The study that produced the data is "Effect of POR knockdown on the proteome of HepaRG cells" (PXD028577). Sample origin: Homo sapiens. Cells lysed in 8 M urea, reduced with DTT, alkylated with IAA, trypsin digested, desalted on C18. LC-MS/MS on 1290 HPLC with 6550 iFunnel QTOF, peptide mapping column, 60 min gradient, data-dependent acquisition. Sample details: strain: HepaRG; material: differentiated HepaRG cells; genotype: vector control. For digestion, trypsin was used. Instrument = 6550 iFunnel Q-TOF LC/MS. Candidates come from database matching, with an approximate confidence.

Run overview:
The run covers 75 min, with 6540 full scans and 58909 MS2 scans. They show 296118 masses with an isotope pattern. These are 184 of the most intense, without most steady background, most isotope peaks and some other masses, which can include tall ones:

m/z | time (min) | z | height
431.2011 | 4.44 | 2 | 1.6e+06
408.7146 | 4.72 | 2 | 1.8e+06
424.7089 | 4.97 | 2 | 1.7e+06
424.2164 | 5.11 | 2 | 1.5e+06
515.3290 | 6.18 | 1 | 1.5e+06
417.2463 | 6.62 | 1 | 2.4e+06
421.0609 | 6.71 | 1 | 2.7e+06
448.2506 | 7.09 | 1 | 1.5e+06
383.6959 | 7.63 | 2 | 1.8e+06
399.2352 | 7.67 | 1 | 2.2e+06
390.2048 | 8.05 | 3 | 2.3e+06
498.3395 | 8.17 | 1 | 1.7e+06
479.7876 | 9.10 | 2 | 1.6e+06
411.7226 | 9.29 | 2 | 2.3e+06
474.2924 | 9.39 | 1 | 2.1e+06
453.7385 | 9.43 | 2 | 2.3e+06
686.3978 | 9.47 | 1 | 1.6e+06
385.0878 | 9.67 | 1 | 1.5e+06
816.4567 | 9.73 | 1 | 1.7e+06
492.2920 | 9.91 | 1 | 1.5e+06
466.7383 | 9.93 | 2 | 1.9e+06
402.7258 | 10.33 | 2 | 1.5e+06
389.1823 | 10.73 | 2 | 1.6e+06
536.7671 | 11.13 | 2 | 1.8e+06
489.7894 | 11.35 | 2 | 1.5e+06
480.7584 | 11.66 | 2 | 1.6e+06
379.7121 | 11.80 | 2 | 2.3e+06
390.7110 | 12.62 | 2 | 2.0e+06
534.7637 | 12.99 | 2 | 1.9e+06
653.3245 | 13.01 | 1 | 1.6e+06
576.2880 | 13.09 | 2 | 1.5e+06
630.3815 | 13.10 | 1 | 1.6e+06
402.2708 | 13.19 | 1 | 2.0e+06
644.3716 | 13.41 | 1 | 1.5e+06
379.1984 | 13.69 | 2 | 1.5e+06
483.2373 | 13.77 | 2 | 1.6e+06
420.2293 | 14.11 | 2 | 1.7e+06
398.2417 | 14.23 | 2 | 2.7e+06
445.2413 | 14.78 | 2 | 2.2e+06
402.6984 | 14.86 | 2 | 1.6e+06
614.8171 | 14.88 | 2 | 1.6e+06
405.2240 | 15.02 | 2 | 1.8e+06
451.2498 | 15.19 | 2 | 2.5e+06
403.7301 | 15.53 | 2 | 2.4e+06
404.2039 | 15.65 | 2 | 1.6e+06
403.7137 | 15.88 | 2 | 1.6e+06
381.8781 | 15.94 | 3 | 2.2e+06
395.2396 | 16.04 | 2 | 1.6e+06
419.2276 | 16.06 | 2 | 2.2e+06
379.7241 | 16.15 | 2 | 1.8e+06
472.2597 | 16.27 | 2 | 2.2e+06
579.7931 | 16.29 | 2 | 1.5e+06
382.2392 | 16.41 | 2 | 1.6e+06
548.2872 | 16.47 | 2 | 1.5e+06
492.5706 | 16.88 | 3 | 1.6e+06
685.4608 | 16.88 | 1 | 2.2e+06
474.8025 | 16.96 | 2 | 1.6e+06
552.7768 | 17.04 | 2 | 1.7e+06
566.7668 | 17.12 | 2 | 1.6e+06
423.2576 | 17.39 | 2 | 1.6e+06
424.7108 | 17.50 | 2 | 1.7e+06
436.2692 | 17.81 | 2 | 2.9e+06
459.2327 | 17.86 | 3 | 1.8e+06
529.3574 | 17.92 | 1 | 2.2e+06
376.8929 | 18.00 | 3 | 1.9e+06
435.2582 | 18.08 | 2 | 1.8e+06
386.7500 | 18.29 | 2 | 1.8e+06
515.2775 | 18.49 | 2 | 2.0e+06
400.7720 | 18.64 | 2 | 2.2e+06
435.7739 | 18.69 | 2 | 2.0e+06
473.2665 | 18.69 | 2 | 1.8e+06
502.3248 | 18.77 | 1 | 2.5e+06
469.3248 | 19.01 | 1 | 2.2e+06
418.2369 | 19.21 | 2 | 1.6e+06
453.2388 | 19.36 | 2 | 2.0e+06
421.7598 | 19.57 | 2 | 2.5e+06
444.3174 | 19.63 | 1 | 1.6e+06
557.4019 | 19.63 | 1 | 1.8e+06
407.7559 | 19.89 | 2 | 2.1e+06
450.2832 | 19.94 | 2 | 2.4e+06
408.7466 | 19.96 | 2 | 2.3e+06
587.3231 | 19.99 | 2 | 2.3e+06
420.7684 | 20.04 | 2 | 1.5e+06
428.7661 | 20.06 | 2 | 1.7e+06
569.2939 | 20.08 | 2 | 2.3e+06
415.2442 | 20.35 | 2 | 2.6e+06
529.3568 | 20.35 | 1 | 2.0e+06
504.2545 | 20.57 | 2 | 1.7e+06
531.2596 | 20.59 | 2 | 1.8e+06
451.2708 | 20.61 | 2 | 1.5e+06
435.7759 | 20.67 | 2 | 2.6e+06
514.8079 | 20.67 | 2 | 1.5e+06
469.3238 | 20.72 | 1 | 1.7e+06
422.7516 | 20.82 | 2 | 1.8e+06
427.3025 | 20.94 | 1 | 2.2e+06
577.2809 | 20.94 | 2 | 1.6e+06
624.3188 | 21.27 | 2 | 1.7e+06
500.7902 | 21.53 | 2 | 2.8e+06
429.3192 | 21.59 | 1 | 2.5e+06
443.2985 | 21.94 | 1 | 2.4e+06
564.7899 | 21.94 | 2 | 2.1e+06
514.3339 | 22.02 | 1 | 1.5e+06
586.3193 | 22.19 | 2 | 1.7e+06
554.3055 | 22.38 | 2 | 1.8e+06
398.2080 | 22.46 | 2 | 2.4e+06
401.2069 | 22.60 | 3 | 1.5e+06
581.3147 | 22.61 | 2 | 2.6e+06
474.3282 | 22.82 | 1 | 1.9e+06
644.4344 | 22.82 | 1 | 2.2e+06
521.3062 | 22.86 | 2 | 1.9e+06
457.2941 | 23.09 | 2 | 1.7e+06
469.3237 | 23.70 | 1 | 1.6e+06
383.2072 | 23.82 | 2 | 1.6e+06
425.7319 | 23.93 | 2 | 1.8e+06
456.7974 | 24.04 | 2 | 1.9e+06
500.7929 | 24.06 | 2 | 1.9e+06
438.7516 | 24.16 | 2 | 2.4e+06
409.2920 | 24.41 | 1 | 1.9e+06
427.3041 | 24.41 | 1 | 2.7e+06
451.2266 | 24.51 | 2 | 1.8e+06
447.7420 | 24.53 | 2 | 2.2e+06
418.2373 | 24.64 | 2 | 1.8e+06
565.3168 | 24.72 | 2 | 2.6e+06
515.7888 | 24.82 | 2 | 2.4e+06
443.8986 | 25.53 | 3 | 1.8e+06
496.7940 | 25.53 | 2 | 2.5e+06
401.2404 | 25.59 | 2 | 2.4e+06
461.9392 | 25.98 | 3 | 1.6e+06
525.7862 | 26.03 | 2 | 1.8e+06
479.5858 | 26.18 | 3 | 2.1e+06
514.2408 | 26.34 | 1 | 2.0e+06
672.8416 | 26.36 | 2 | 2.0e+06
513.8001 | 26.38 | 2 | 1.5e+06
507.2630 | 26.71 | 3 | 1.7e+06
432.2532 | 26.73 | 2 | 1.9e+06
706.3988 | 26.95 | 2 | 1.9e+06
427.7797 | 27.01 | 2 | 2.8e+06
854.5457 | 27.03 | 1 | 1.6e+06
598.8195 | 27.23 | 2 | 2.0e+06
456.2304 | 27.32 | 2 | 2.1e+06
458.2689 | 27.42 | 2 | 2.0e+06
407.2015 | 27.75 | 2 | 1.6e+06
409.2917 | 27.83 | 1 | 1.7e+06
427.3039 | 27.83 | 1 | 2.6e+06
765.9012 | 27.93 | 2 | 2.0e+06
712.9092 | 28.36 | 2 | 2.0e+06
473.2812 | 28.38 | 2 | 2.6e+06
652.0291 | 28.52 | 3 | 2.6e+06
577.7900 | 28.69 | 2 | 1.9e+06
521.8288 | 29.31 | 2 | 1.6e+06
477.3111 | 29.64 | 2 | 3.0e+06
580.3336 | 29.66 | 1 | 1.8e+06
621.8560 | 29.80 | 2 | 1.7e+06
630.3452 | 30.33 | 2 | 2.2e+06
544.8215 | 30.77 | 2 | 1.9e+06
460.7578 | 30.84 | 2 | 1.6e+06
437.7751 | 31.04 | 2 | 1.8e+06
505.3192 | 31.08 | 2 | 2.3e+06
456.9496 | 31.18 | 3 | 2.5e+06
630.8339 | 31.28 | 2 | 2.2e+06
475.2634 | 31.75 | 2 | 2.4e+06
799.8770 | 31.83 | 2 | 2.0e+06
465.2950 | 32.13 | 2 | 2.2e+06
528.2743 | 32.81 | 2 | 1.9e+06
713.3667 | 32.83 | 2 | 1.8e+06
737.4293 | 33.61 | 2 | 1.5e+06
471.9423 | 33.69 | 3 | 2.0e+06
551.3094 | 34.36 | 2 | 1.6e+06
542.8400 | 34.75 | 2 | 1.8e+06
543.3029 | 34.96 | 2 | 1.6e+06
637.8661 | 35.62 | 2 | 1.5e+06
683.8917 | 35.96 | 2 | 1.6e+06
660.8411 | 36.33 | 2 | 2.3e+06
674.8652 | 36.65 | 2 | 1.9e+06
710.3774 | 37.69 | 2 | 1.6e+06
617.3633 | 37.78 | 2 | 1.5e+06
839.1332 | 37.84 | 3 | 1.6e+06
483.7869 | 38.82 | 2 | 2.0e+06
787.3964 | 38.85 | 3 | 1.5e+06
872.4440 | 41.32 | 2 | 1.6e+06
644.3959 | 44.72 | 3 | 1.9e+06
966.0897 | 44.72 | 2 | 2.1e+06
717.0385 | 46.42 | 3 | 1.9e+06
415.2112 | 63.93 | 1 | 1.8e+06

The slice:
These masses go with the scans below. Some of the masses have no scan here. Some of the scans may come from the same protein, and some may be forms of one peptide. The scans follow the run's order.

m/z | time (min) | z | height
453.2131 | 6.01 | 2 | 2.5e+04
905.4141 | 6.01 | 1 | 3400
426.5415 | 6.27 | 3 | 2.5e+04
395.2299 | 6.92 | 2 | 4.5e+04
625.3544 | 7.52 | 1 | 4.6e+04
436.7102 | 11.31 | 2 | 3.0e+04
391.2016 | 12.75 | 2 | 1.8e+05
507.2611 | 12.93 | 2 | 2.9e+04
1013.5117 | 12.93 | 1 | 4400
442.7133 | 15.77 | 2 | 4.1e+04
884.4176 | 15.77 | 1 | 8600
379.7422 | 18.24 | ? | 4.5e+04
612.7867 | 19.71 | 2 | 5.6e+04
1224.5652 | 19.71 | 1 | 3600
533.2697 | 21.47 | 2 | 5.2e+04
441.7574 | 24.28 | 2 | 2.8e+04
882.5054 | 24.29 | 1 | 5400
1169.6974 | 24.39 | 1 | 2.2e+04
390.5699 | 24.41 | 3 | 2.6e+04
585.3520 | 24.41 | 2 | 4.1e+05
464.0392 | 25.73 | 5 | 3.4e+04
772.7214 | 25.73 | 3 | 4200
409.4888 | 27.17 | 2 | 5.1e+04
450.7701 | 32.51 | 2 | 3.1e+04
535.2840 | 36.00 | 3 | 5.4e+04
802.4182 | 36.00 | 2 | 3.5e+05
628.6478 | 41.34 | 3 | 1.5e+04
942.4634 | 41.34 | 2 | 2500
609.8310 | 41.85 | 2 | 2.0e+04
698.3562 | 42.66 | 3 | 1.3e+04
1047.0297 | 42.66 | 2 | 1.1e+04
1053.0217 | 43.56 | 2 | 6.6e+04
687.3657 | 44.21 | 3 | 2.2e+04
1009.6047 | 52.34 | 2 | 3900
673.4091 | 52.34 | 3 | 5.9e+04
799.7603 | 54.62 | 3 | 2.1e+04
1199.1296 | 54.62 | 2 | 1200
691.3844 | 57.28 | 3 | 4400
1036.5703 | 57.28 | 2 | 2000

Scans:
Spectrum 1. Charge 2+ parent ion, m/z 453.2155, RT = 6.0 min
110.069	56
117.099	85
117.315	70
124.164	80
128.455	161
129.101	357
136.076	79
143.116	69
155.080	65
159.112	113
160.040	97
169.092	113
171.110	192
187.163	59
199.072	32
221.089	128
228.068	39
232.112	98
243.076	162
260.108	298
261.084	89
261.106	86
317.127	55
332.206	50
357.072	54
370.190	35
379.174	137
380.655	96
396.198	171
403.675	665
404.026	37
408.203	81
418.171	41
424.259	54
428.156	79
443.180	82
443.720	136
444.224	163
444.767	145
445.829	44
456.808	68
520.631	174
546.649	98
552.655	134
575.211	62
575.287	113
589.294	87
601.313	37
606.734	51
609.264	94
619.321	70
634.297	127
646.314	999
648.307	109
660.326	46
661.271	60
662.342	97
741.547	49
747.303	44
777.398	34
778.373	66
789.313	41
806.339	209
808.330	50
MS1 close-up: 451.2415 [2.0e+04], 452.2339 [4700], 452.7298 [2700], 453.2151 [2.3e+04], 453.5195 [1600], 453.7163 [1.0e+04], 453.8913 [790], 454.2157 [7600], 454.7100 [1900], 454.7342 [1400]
Fragment annotation: y5 = 589.29, y6 = 646.31, y7 = 806.34, y7++ = 403.68, b2 = 260.11, b3 = 317.13, b5 = 575.21, y7-NH3 = 789.31, b4-H2O = 428.16, a2 = 232.11
Candidates: {"VC[+57.0215]GEEGVR": "90%"}
Protein: Epidermal growth factor receptor kinase substrate 8-like protein 2 (EPS8L2, Q9H6S3)

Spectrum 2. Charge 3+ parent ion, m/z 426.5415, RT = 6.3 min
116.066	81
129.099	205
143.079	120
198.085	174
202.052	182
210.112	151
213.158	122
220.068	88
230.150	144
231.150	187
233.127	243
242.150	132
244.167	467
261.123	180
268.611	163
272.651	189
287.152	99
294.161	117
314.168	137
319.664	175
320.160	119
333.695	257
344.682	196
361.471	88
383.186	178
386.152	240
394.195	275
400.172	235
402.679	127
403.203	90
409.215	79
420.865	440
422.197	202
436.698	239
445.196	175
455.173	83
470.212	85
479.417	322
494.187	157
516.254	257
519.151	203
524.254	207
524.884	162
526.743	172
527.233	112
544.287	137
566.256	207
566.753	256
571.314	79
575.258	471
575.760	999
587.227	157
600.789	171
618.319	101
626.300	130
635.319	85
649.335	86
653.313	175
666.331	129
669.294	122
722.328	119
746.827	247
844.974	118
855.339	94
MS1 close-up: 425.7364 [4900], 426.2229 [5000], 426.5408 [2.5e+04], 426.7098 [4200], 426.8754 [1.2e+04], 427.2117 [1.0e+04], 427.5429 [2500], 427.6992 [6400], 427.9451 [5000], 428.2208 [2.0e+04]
Fragment annotation: y2 = 244.17, y4 = 544.29, y4++ = 272.65, y7++ = 445.20, y8++ = 526.74, y9++ = 575.26, b9++ = 566.26, y7-NH3++ = 436.70, y9-NH3++ = 566.75, precursor-NH3+++ = 420.87
Candidates: {"KPYC[+57.0215]NAHYPK": "98%"}
Protein: LIM and SH3 domain protein 1 (LASP1, Q14847) (or a close relative)

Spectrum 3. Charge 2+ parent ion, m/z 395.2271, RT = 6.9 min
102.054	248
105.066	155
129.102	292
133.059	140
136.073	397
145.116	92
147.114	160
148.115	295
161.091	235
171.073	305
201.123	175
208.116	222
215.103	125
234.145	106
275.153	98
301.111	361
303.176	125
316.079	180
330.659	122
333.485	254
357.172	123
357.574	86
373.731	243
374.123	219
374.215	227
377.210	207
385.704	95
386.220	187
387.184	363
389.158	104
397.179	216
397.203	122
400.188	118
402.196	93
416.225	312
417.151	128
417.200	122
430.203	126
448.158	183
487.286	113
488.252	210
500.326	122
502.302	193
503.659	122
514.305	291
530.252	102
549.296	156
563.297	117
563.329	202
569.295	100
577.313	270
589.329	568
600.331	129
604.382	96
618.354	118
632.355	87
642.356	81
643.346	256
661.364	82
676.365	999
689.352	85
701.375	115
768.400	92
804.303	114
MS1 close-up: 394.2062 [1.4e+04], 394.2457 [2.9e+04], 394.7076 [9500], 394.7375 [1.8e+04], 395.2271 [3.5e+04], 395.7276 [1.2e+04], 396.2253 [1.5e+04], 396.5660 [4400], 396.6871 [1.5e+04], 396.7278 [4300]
Fragment annotation: y1 = 147.11, y4 = 502.30, y5 = 589.33, y6 = 676.37, b2 = 201.12, b4 = 402.20, b6 = 643.35, y1-H2O = 129.10, precursor-H2O++ = 386.22
Candidates: {"ISSNIQK": "90%"}
Protein: Syntaxin-7 (STX7, O15400)

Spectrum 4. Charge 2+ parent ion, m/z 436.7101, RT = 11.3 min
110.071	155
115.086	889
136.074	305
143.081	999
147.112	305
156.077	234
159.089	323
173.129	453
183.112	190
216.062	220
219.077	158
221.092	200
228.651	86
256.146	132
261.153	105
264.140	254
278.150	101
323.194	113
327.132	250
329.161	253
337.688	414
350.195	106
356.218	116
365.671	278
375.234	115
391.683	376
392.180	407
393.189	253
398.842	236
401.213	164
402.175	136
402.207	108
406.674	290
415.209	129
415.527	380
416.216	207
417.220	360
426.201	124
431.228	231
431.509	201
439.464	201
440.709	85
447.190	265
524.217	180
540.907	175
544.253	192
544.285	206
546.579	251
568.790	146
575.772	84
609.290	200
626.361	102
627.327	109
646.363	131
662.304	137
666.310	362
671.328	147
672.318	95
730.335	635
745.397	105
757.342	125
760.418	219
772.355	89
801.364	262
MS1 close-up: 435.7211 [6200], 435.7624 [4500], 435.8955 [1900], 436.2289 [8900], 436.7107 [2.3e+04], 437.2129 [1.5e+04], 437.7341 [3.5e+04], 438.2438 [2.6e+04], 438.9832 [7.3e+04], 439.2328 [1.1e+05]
Fragment annotation: y1 = 147.11, y2 = 278.15, y3 = 415.21, y4 = 544.25, y5 = 730.34, y5++ = 365.67, y6 = 801.36, b2 = 143.08, b3 = 329.16, y6-H2O++ = 392.18, a2 = 115.09, immonium H = 110.07, immonium W = 159.09
Candidates: {"AAWEHMK": "90%"}
Protein: Peroxisomal multifunctional enzyme type 2 (HSD17B4, P51659)

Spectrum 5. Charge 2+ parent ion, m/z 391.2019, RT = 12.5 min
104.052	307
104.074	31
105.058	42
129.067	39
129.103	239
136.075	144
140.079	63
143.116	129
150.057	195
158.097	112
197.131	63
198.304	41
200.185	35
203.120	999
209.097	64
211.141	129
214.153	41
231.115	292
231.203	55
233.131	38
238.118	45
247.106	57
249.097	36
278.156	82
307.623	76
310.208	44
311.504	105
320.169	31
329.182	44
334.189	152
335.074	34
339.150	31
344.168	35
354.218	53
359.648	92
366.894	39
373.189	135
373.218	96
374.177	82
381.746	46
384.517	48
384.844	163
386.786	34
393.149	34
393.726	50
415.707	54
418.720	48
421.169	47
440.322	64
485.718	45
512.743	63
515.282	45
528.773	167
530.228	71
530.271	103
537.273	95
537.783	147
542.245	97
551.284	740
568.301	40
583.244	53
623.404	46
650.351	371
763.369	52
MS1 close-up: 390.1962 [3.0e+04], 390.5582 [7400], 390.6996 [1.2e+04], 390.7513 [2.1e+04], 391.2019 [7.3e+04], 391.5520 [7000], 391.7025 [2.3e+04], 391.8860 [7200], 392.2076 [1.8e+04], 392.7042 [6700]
Fragment annotation: y2 = 278.16, y5 = 551.28, y6 = 650.35, b2 = 231.12, y1-H2O = 129.10, a2 = 203.12, immonium M = 104.05
Candidates: {"MVSSVMK": "90%"}
Protein: Hippocalcin-like protein 1 (HPCAL1, P37235) (or a close relative)

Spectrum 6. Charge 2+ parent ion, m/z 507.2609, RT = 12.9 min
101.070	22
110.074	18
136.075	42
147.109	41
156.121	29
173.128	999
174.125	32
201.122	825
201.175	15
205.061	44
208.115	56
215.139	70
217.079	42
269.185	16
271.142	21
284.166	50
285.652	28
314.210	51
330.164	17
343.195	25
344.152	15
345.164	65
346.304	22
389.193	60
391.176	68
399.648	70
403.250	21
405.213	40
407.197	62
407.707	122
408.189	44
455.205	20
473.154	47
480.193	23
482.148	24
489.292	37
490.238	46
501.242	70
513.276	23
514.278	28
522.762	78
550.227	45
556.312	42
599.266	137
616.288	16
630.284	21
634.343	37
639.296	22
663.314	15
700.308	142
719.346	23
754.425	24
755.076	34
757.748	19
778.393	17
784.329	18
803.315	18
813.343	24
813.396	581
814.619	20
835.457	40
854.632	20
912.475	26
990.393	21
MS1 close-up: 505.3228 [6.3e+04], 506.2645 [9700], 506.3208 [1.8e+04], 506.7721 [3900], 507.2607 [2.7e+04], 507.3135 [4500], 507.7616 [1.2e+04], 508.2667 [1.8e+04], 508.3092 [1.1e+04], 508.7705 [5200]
Fragment annotation: y5 = 599.27, y6 = 700.31, y7 = 813.40, y7++ = 407.20, y8 = 912.48, b2 = 201.12, b3 = 314.21, a2 = 173.13, int IT = 215.14, int TD = 217.08, int ITD = 330.16, immonium Y = 136.08
Candidates: {"TVITDSSYK": "95%"}
Protein: UDP-glucuronosyltransferase 2A3 (UGT2A3, Q6UWM9)

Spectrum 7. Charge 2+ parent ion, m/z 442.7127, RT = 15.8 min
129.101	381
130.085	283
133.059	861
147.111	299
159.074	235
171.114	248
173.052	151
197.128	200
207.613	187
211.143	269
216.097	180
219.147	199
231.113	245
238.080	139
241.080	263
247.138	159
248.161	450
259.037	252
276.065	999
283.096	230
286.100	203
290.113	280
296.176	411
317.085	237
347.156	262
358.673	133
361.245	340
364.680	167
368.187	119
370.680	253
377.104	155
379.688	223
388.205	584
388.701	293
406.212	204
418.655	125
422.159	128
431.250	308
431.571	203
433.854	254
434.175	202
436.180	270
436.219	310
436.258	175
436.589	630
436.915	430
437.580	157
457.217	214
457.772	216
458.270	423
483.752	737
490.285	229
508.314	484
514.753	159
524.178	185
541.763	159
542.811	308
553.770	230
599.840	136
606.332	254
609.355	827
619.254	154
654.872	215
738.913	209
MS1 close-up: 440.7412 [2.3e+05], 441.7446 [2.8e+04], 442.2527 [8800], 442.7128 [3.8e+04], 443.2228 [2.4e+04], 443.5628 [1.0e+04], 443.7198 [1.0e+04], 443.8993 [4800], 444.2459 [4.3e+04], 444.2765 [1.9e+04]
Fragment annotation: y1 = 147.11, y2 = 248.16, y3 = 361.25, y4 = 508.31, y5 = 609.36, b2 = 276.07, b4 = 524.18, y1-H2O = 129.10, y1-NH3 = 130.09, y5-H2O++ = 296.18, b5-H2O = 619.25
Candidates: {"DC[+57.0215]TFITK": "99%"}
Protein: Dipeptidyl peptidase 4 (DPP4, P27487)

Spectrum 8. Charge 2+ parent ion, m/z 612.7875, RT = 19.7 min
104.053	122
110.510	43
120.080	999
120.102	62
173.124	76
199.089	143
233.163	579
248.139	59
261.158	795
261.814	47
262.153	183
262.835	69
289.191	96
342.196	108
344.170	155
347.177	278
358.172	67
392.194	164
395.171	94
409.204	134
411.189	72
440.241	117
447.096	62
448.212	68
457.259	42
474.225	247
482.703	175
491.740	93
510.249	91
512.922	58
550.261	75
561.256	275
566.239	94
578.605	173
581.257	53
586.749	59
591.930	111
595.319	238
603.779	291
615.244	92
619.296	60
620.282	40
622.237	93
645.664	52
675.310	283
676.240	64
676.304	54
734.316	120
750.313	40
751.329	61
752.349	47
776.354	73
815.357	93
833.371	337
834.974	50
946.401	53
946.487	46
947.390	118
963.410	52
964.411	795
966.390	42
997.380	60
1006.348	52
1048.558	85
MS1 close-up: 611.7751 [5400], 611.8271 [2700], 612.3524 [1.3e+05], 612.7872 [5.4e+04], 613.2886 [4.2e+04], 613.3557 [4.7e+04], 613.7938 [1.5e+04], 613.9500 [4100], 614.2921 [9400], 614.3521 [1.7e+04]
Fragment annotation: y2 = 262.15, y4 = 474.23, y5 = 561.26, y6 = 675.31, y7 = 776.35, y8 = 833.37, y9 = 964.41, y9++ = 482.70, b2 = 261.16, b3 = 392.19, b5 = 550.26, b7 = 751.33, b9 = 963.41, y8-H2O = 815.36, y9-NH3 = 947.39, b7-NH3 = 734.32, b9-NH3 = 946.40, a2 = 233.16, precursor-H2O++ = 603.78, immonium M = 104.05, immonium F = 120.08
Candidates: {"FLMGTNSPDSR": "99%"}
Protein: Inactive C-alpha-formylglycine-generating enzyme 2 (SUMF2, Q8NBJ7)

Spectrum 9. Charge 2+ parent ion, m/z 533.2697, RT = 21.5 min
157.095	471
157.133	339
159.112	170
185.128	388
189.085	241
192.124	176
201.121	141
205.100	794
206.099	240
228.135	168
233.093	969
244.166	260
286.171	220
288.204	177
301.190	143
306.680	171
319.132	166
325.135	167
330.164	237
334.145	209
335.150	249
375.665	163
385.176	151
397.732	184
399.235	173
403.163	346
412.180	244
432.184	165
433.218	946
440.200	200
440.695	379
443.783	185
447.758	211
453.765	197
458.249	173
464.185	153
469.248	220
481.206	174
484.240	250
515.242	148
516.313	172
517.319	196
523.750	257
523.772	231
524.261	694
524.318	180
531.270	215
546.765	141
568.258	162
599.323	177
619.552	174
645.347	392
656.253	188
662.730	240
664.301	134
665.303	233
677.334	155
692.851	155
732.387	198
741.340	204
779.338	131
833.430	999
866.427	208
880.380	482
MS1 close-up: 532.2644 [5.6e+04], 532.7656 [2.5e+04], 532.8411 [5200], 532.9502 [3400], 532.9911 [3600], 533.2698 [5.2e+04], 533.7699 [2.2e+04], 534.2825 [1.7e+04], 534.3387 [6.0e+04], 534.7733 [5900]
Fragment annotation: y2 = 288.20, y4 = 516.31, y5 = 645.35, y6 = 732.39, y7 = 833.43, b2 = 233.09, b3 = 334.15, b4-H2O = 403.16, a2 = 205.10, precursor-H2O++ = 524.26
Candidates: {"TMTSEDLLR": "90%"}
Protein: UDP-glucuronosyltransferase 2A3 (UGT2A3, Q6UWM9)

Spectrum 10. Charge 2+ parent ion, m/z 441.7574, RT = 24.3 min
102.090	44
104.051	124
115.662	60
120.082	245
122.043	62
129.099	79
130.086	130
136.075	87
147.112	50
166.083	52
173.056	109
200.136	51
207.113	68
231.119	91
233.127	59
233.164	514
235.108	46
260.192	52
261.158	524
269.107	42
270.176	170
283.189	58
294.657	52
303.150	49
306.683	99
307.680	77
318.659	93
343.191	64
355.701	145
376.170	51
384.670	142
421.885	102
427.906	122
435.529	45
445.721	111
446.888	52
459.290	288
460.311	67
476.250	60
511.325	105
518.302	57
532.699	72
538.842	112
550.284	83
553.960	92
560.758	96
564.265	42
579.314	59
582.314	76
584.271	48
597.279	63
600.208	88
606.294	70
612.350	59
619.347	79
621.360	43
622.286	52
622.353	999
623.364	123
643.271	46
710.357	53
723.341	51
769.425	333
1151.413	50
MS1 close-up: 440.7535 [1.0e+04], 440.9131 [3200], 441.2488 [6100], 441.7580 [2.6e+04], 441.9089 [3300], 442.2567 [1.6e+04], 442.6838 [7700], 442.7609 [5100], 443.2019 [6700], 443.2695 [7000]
Fragment annotation: y1 = 147.11, y4 = 459.29, y5 = 622.35, y6 = 769.43, b2 = 261.16, y1-NH3 = 130.09, a2 = 233.16, int YLQA = 476.25, immonium F = 120.08, immonium Y = 136.08
Candidates: {"IFYLQAK": "95%"}
Protein: Urea transporter 1 (SLC14A1, Q13336)

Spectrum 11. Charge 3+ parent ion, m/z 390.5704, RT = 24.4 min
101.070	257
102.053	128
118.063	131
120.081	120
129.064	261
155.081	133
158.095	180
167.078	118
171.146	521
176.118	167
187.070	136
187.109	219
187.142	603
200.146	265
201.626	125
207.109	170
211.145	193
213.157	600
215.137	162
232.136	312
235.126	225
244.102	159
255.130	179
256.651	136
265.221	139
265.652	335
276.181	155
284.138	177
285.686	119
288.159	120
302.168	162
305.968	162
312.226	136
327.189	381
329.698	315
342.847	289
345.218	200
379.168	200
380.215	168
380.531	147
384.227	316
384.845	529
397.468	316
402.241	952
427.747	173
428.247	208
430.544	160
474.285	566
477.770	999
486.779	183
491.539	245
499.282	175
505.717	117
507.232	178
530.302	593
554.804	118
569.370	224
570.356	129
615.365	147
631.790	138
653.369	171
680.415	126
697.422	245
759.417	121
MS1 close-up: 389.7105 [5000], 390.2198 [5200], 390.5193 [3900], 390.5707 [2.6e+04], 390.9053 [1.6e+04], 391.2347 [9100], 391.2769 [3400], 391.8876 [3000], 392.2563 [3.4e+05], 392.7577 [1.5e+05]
Fragment annotation: y3 = 345.22, y4 = 402.24, y4++ = 201.63, y6 = 530.30, y6++ = 265.65, y9 = 759.42, y9++ = 380.22, b3 = 312.23, b6 = 569.37, b8 = 697.42, y1-NH3 = 158.10, y11-NH3++ = 477.77, a2 = 171.15
Candidates: {"VVLVTGAGAGLGR": "98%"}
Protein: Peroxisomal multifunctional enzyme type 2 (HSD17B4, P51659)

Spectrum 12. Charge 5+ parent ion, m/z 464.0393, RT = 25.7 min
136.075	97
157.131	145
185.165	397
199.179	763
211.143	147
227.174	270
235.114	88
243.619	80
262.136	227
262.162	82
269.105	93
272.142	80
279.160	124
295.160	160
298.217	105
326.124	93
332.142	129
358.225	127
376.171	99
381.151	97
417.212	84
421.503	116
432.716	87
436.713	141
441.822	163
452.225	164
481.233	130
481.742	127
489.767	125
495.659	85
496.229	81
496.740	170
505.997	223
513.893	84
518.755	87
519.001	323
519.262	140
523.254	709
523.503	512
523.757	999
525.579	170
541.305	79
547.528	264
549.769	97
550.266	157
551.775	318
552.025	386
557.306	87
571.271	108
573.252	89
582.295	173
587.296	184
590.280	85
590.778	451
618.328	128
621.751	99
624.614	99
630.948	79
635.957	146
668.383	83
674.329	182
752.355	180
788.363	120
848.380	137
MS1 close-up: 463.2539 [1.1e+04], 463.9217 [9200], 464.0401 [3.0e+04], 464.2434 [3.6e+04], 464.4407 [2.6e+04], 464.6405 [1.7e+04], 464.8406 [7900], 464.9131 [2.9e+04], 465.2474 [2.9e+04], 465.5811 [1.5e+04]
Fragment annotation: y3 = 452.23, y7 = 848.38, y8++ = 481.23, y9++ = 549.77, y13+++ = 525.58, y14+++ = 571.27, y16+++ = 635.96, b2 = 227.17, b3 = 298.22, a2 = 199.18, immonium Y = 136.08
Candidates: {"LLALGHHTPFMHIGMAHNYR": "90%"}
Protein: Alpha-aminoadipic semialdehyde synthase, mitochondrial (AASS, Q9UDR5)

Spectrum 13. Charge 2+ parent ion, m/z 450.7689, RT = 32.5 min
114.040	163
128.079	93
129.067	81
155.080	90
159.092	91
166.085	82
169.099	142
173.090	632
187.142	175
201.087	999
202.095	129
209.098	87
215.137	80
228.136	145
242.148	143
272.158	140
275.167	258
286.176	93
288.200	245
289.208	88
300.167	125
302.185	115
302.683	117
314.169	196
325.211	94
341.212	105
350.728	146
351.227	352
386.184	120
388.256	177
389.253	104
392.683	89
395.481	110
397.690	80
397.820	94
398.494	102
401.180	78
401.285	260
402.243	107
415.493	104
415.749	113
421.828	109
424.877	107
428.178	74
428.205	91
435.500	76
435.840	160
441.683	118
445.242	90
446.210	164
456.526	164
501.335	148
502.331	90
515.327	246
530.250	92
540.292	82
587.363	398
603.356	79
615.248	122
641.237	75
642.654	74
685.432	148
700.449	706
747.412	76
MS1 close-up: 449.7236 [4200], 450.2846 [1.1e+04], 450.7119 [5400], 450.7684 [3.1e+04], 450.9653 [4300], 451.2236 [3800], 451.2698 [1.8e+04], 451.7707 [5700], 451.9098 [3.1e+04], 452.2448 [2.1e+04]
Fragment annotation: y2 = 288.20, y3 = 401.29, y4 = 587.36, y5 = 700.45, y5++ = 350.73, b2 = 201.09, b3 = 314.17, a2 = 173.09, a3 = 286.18, immonium W = 159.09
Candidates: {"AEIWLIR": "90%"}
Protein: UDP-glucuronosyltransferase 2A3 (UGT2A3, Q6UWM9) (or a close relative)
Likely interfering peptide: TLGILGLGR, charge 2, m/z 450.29; its peaks: b2 = 215.14, b3 = 272.16, y4 = 402.24, y5 = 515.33, y7 = 685.43

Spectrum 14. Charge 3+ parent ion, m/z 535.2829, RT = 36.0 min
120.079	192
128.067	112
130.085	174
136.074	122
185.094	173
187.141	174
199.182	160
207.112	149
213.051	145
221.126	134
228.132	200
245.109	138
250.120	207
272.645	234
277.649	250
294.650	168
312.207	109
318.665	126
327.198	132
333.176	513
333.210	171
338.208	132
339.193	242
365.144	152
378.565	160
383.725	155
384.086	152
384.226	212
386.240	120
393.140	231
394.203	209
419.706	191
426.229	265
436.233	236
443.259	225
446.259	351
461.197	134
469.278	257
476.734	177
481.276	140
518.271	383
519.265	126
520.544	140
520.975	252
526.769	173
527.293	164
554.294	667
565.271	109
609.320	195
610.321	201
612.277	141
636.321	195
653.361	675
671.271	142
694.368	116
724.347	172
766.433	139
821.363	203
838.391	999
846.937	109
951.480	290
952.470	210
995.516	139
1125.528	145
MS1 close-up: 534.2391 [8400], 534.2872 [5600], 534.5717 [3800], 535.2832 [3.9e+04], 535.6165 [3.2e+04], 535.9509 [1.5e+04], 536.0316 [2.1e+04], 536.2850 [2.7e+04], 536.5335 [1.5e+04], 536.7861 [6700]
Fragment annotation: y3 = 333.18, y4 = 446.26, y5 = 609.32, y6 = 724.35, y7 = 838.39, y7++ = 419.71, y8 = 951.48, b2 = 185.09, b5 = 426.23, b6 = 554.29, b7 = 653.36, b8 = 766.43, b10 = 995.52, y1-NH3 = 130.09, y2-NH3 = 245.11, y7-NH3 = 821.36, a3 = 228.13, int NDY = 393.14, immonium Y = 136.07
Candidates: {"SPAGLQVLNDYLADK": "99%"}
Protein: Elongation factor 1-beta (EEF1B2, P24534)

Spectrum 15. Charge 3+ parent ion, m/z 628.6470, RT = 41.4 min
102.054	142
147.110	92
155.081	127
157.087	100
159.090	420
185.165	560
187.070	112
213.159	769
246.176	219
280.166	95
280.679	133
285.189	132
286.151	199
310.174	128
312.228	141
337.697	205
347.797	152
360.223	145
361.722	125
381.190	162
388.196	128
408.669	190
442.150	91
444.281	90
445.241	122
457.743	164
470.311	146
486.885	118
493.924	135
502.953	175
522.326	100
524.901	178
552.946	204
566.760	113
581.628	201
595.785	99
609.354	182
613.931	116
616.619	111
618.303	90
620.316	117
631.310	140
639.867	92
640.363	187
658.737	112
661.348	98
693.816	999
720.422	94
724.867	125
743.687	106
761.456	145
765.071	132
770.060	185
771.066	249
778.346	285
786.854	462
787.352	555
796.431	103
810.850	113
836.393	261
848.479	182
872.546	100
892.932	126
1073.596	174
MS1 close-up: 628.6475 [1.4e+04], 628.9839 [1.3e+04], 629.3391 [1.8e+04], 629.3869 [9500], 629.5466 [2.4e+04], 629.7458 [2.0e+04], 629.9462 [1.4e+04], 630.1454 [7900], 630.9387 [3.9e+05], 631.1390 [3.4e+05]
Fragment annotation: y3 = 360.22, y11++ = 693.82, y12++ = 786.85, y13++ = 836.39, y14++ = 892.93, b2 = 213.16, b3 = 312.23, y12-NH3++ = 778.35, a2 = 185.17, immonium W = 159.09, y12++ isotope = 787.35
Candidates: {"VLVWPC[+57.0215]DMSHWLNVK": "99%"}
Protein: UDP-glucuronosyltransferase 2A3 (UGT2A3, Q6UWM9)

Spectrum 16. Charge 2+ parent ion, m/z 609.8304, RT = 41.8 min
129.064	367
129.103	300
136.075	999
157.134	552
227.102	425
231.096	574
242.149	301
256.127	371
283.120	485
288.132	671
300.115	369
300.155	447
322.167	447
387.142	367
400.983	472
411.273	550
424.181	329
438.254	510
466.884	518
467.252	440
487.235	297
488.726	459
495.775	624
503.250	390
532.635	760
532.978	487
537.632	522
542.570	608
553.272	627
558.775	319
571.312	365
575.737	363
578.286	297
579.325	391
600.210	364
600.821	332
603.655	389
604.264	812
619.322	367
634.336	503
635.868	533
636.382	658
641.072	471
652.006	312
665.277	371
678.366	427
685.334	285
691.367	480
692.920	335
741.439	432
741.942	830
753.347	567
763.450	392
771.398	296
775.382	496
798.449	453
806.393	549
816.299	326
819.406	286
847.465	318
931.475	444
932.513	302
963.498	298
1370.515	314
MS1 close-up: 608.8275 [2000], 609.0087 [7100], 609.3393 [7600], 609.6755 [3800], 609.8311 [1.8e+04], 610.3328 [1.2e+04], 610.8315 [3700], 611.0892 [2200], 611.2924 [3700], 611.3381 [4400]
Fragment annotation: no assignments
Candidates: unassigned

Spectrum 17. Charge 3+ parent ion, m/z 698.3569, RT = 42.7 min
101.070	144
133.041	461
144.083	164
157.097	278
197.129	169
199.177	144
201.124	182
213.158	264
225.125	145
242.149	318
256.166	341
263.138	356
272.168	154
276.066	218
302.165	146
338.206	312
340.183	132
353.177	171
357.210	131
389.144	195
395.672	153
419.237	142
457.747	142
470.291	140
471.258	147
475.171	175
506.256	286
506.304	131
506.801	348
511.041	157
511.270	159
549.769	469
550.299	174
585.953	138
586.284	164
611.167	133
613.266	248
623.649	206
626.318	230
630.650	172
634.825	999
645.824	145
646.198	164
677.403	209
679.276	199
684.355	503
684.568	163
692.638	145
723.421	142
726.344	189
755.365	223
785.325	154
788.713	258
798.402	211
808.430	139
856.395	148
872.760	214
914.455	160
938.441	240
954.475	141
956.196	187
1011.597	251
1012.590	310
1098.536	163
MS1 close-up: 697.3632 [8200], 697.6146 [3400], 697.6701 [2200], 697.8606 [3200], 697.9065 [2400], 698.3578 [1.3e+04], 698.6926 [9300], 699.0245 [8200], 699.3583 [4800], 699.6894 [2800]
Fragment annotation: y8 = 914.46, y9++ = 506.26, y10 = 1098.54, y10++ = 549.77, y12++ = 634.83, y13++ = 684.36, y15++ = 798.40, y16+++ = 585.95, y17+++ = 623.65, b2 = 225.13, b3 = 338.21, b5 = 613.27, b6 = 726.34, y12-NH3++ = 626.32, a2 = 197.13, int VGIS = 357.21, int LC[+57.0215]D = 389.14, immonium Q = 101.07, immonium C(cam) = 133.04, y16+++ isotope = 586.28
Candidates: {"[-17.0265]-QLLC[+57.0215]DLVGISPSSEHDVLK": "99%"}
Protein: Alpha-aminoadipic semialdehyde synthase, mitochondrial (AASS, Q9UDR5)

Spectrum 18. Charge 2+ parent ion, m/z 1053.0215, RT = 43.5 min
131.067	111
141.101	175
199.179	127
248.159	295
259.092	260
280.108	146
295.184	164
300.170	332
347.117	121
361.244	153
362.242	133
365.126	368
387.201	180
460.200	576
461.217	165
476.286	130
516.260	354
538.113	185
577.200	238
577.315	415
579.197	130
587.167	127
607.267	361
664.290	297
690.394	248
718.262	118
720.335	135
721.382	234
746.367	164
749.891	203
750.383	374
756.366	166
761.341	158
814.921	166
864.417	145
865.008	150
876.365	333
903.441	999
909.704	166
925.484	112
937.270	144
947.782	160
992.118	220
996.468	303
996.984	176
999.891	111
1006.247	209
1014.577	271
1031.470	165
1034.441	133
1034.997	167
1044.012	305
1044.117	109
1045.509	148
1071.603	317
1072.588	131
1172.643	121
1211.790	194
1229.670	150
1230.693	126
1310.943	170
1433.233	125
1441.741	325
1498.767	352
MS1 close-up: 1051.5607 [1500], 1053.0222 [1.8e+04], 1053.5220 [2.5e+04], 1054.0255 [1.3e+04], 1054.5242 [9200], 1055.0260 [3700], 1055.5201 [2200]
Fragment annotation: y2 = 248.16, y3 = 361.24, y5 = 577.32, y6 = 690.39, y9 = 1014.58, y10 = 1071.60, y11 = 1172.64, y12 = 1229.67, y14 = 1441.74, y14++ = 721.38, y15 = 1498.77, y15++ = 749.89, y17++ = 903.44, y18++ = 996.47, b2 = 300.17, b3 = 460.20, b4 = 607.27, b5 = 664.29, b6 = 761.34, b7 = 876.37, b9 = 1034.44, y16-NH3++ = 814.92, precursor-H2O++ = 1044.01, int WC[+57.0215] = 347.12, int C[+57.0215]FG = 365.13
Candidates: {"IWC[+57.0215]FGPDGTGPNILTDITK": "99%"}
Protein: Elongation factor 2 (EEF2, P13639)

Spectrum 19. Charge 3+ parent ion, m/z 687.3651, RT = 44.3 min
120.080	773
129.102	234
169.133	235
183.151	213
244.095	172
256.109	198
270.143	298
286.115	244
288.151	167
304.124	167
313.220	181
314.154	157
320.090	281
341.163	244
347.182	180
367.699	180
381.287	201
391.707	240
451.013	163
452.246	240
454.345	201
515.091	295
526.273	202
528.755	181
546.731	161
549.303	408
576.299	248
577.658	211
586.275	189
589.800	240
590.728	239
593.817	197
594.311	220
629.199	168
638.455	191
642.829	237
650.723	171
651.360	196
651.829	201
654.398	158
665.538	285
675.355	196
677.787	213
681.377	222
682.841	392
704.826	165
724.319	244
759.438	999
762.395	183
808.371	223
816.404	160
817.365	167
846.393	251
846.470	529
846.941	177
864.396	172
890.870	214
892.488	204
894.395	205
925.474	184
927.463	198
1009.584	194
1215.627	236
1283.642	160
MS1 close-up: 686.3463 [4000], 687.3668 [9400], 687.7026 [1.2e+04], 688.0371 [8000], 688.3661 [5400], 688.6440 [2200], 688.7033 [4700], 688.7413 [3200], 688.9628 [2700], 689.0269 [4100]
Fragment annotation: y4 = 452.25, y5 = 549.30, y7 = 759.44, y8 = 846.47, y17++ = 892.49, b8 = 927.46, y1-H2O = 129.10, y13-H2O++ = 681.38, b7-H2O = 762.40, b12-H2O = 1283.64, int PHLGVF = 651.36, immonium F = 120.08
Candidates: {"EFPHLGVFSSLSPIPGFTK": "90%"}
Protein: Malonyl-CoA decarboxylase, mitochondrial (MLYCD, O95822)

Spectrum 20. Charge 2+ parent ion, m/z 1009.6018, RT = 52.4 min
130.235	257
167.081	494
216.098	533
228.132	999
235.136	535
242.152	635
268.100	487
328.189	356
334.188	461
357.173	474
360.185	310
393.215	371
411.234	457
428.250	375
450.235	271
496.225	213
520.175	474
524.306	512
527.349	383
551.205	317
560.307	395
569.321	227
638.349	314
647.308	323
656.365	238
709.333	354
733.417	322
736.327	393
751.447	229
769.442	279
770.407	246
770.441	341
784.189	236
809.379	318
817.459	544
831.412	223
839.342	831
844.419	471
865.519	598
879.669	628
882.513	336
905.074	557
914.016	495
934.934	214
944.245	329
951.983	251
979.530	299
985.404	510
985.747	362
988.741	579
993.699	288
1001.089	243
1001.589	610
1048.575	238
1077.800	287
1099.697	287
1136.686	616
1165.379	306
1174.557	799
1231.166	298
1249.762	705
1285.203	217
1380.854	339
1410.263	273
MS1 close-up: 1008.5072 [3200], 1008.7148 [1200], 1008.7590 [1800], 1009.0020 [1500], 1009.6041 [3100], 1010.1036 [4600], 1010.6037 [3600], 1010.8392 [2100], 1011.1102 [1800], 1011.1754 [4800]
Fragment annotation: y5 = 527.35, y10 = 1136.69, y11 = 1249.76, b3 = 357.17, b5 = 569.32, b6 = 656.37, b7 = 769.44, b8 = 882.51, b6-H2O = 638.35, b7-H2O = 751.45, b8-NH3 = 865.52, a2 = 216.10, precursor-NH3++ = 1001.09
Candidates: {"QDLVISLLPYVLHPLVAK": "85%"}
Protein: Alpha-aminoadipic semialdehyde synthase, mitochondrial (AASS, Q9UDR5)

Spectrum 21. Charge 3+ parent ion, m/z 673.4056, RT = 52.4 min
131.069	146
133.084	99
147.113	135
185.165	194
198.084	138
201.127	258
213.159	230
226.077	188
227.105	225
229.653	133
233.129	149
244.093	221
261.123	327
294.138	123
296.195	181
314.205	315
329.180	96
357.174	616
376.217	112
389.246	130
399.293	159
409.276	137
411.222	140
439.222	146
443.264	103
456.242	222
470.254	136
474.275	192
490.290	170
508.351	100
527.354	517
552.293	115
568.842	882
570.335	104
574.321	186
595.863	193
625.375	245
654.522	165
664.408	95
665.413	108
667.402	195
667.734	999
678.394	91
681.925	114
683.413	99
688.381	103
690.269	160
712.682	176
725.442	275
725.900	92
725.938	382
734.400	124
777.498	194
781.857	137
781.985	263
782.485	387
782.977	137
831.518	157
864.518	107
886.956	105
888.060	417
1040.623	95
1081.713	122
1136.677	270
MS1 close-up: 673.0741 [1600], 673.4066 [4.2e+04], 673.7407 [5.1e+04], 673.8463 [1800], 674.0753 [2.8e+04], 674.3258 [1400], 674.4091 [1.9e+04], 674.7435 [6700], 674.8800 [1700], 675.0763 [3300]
The same neutral mass as scan 20, at another charge and at about the same time. The peaks in common include scan 20's b3, y5 and y10.
Fragment annotation: y1 = 147.11, y5 = 527.35, y6 = 664.41, y7 = 777.50, y7++ = 389.25, y10 = 1136.68, y10++ = 568.84, y11++ = 625.38, y12++ = 681.93, y13++ = 725.44, y14++ = 781.99, y15++ = 831.52, y16++ = 888.06, b2 = 244.09, b3 = 357.17, b4 = 456.24, b4-NH3 = 439.22, b5-NH3 = 552.29, b8-H2O = 864.52, a3 = 329.18, precursor-H2O+++ = 667.40, precursor-NH3+++ = 667.73, int LV-CO = 185.17, int LV = 213.16, int PY-CO = 233.13, int PY = 261.12, int ISL-H2O = 296.20, int ISL = 314.21, y13++ isotope = 725.94, y14++ isotope = 782.49
Candidates: {"QDLVISLLPYVLHPLVAK": "99%"}
Protein: Alpha-aminoadipic semialdehyde synthase, mitochondrial (AASS, Q9UDR5)

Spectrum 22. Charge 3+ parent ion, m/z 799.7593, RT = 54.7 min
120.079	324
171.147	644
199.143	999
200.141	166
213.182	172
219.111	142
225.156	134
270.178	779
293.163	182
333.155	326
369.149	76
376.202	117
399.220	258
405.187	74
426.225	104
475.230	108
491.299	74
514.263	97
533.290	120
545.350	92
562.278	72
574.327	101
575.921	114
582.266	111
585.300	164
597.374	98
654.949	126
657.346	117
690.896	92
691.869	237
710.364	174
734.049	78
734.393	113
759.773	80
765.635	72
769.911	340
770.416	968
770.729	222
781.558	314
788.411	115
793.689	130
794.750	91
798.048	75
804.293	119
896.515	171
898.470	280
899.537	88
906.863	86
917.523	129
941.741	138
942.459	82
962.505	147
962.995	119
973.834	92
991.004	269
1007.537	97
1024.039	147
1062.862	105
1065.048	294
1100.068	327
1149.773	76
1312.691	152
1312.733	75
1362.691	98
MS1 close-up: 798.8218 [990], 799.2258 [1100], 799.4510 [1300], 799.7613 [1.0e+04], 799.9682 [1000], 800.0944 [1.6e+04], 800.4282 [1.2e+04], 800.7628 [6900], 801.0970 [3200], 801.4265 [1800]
Fragment annotation: y5 = 533.29, y8 = 896.52, y13++ = 691.87, y15++ = 769.91, y17++ = 898.47, y18++ = 962.51, y19++ = 991.00, y21++ = 1100.07, b2 = 199.14, b3 = 270.18, b7 = 788.41, b6-NH3 = 585.30, a2 = 171.15, int AF = 219.11, int FGQ = 333.16, immonium F = 120.08
Candidates: {"VVAFGQWAGVAGMINILHGMGLR": "90%"}
Protein: Alpha-aminoadipic semialdehyde synthase, mitochondrial (AASS, Q9UDR5)

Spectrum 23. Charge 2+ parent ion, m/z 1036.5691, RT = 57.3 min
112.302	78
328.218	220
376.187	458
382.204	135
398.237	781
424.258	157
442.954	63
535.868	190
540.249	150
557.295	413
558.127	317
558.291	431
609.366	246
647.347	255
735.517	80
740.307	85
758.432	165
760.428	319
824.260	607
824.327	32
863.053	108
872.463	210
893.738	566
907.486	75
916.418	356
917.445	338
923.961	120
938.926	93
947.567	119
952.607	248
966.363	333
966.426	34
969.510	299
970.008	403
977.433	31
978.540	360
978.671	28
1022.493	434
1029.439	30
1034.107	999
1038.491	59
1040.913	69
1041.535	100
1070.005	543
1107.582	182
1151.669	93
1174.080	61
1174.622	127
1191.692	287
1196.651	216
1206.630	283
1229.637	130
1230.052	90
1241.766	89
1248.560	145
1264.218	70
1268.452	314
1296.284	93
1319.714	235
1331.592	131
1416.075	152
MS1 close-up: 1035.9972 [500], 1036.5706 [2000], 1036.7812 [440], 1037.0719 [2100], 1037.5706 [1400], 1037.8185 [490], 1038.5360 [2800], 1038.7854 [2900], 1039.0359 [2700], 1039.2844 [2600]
Fragment annotation: y3 = 376.19, y6 = 647.35, y7 = 760.43, y8 = 907.49, y9 = 978.54, y10 = 1107.58, y11 = 1206.63, y12 = 1319.71, y14++ = 758.43, b6 = 557.30, y5-H2O = 558.29, b5-H2O = 424.26, b10-H2O = 947.57
Candidates: {"AGLTVDPVIVEAFLASLSNR": "90%"}
Protein: Phosphatidylinositol 4-kinase alpha (PI4KA, P42356)

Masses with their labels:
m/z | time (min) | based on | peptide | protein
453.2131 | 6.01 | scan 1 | VC[+57.0215]GEEGVR | EPS8L2
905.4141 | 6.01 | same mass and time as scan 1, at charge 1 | VC[+57.0215]GEEGVR | EPS8L2
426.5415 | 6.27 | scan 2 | KPYC[+57.0215]NAHYPK | LASP1 (or a close relative)
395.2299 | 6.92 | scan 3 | ISSNIQK | STX7
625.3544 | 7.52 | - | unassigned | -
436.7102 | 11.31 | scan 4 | AAWEHMK | HSD17B4
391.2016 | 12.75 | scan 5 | MVSSVMK | HPCAL1 (or a close relative)
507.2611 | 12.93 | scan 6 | TVITDSSYK | UGT2A3
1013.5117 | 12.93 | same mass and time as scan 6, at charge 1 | TVITDSSYK | UGT2A3
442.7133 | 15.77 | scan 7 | DC[+57.0215]TFITK | DPP4
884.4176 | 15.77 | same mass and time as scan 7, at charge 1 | DC[+57.0215]TFITK | DPP4
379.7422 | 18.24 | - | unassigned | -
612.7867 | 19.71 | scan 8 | FLMGTNSPDSR | SUMF2
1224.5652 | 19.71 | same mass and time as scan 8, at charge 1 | FLMGTNSPDSR | SUMF2
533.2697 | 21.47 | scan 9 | TMTSEDLLR | UGT2A3
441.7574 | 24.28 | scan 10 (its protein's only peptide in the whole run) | IFYLQAK | SLC14A1 (rests on one peptide)
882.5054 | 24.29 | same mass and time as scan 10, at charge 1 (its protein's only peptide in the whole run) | IFYLQAK | SLC14A1 (rests on one peptide)
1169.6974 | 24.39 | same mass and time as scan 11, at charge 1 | VVLVTGAGAGLGR | HSD17B4
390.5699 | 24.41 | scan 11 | VVLVTGAGAGLGR | HSD17B4
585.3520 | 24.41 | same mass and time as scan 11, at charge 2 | VVLVTGAGAGLGR | HSD17B4
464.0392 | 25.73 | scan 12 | LLALGHHTPFMHIGMAHNYR | AASS
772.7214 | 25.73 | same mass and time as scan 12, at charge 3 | LLALGHHTPFMHIGMAHNYR | AASS
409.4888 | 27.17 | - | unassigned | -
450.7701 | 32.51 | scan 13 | AEIWLIR | UGT2A3 (or a close relative)
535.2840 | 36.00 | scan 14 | SPAGLQVLNDYLADK | EEF1B2
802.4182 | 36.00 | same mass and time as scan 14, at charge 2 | SPAGLQVLNDYLADK | EEF1B2
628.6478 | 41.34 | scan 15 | VLVWPC[+57.0215]DMSHWLNVK | UGT2A3
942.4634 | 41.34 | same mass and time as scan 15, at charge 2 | VLVWPC[+57.0215]DMSHWLNVK | UGT2A3
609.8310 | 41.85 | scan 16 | unassigned | -
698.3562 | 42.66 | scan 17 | [-17.0265]-QLLC[+57.0215]DLVGISPSSEHDVLK | AASS
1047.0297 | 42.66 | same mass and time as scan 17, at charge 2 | [-17.0265]-QLLC[+57.0215]DLVGISPSSEHDVLK | AASS
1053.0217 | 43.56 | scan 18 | IWC[+57.0215]FGPDGTGPNILTDITK | EEF2
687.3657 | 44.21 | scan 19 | EFPHLGVFSSLSPIPGFTK | MLYCD
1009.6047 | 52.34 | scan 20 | QDLVISLLPYVLHPLVAK | AASS
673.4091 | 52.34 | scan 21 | QDLVISLLPYVLHPLVAK | AASS
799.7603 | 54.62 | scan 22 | VVAFGQWAGVAGMINILHGMGLR | AASS
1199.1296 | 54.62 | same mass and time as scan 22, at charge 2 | VVAFGQWAGVAGMINILHGMGLR | AASS
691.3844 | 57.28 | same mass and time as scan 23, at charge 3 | AGLTVDPVIVEAFLASLSNR | PI4KA
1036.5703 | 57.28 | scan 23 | AGLTVDPVIVEAFLASLSNR | PI4KA

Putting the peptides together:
- Scans 4 and 11: 2 peptides of Peroxisomal multifunctional enzyme type 2 (HSD17B4, P51659). These scans cover residues 11-23 and 133-139 of its 736 residues.
- Scans 6, 9, 13 and 15: 4 peptides of UDP-glucuronosyltransferase 2A3 (UGT2A3, Q6UWM9). These scans cover residues 26-40, 251-257, 417-425 and 429-437 of its 527 residues. 1 of the peptides could also come from a close relative.
- Scans 12, 17, 20, 21 and 22: 4 peptides of Alpha-aminoadipic semialdehyde synthase, mitochondrial (AASS, Q9UDR5). These scans cover residues 147-189, 547-564 and 762-780 of its 926 residues.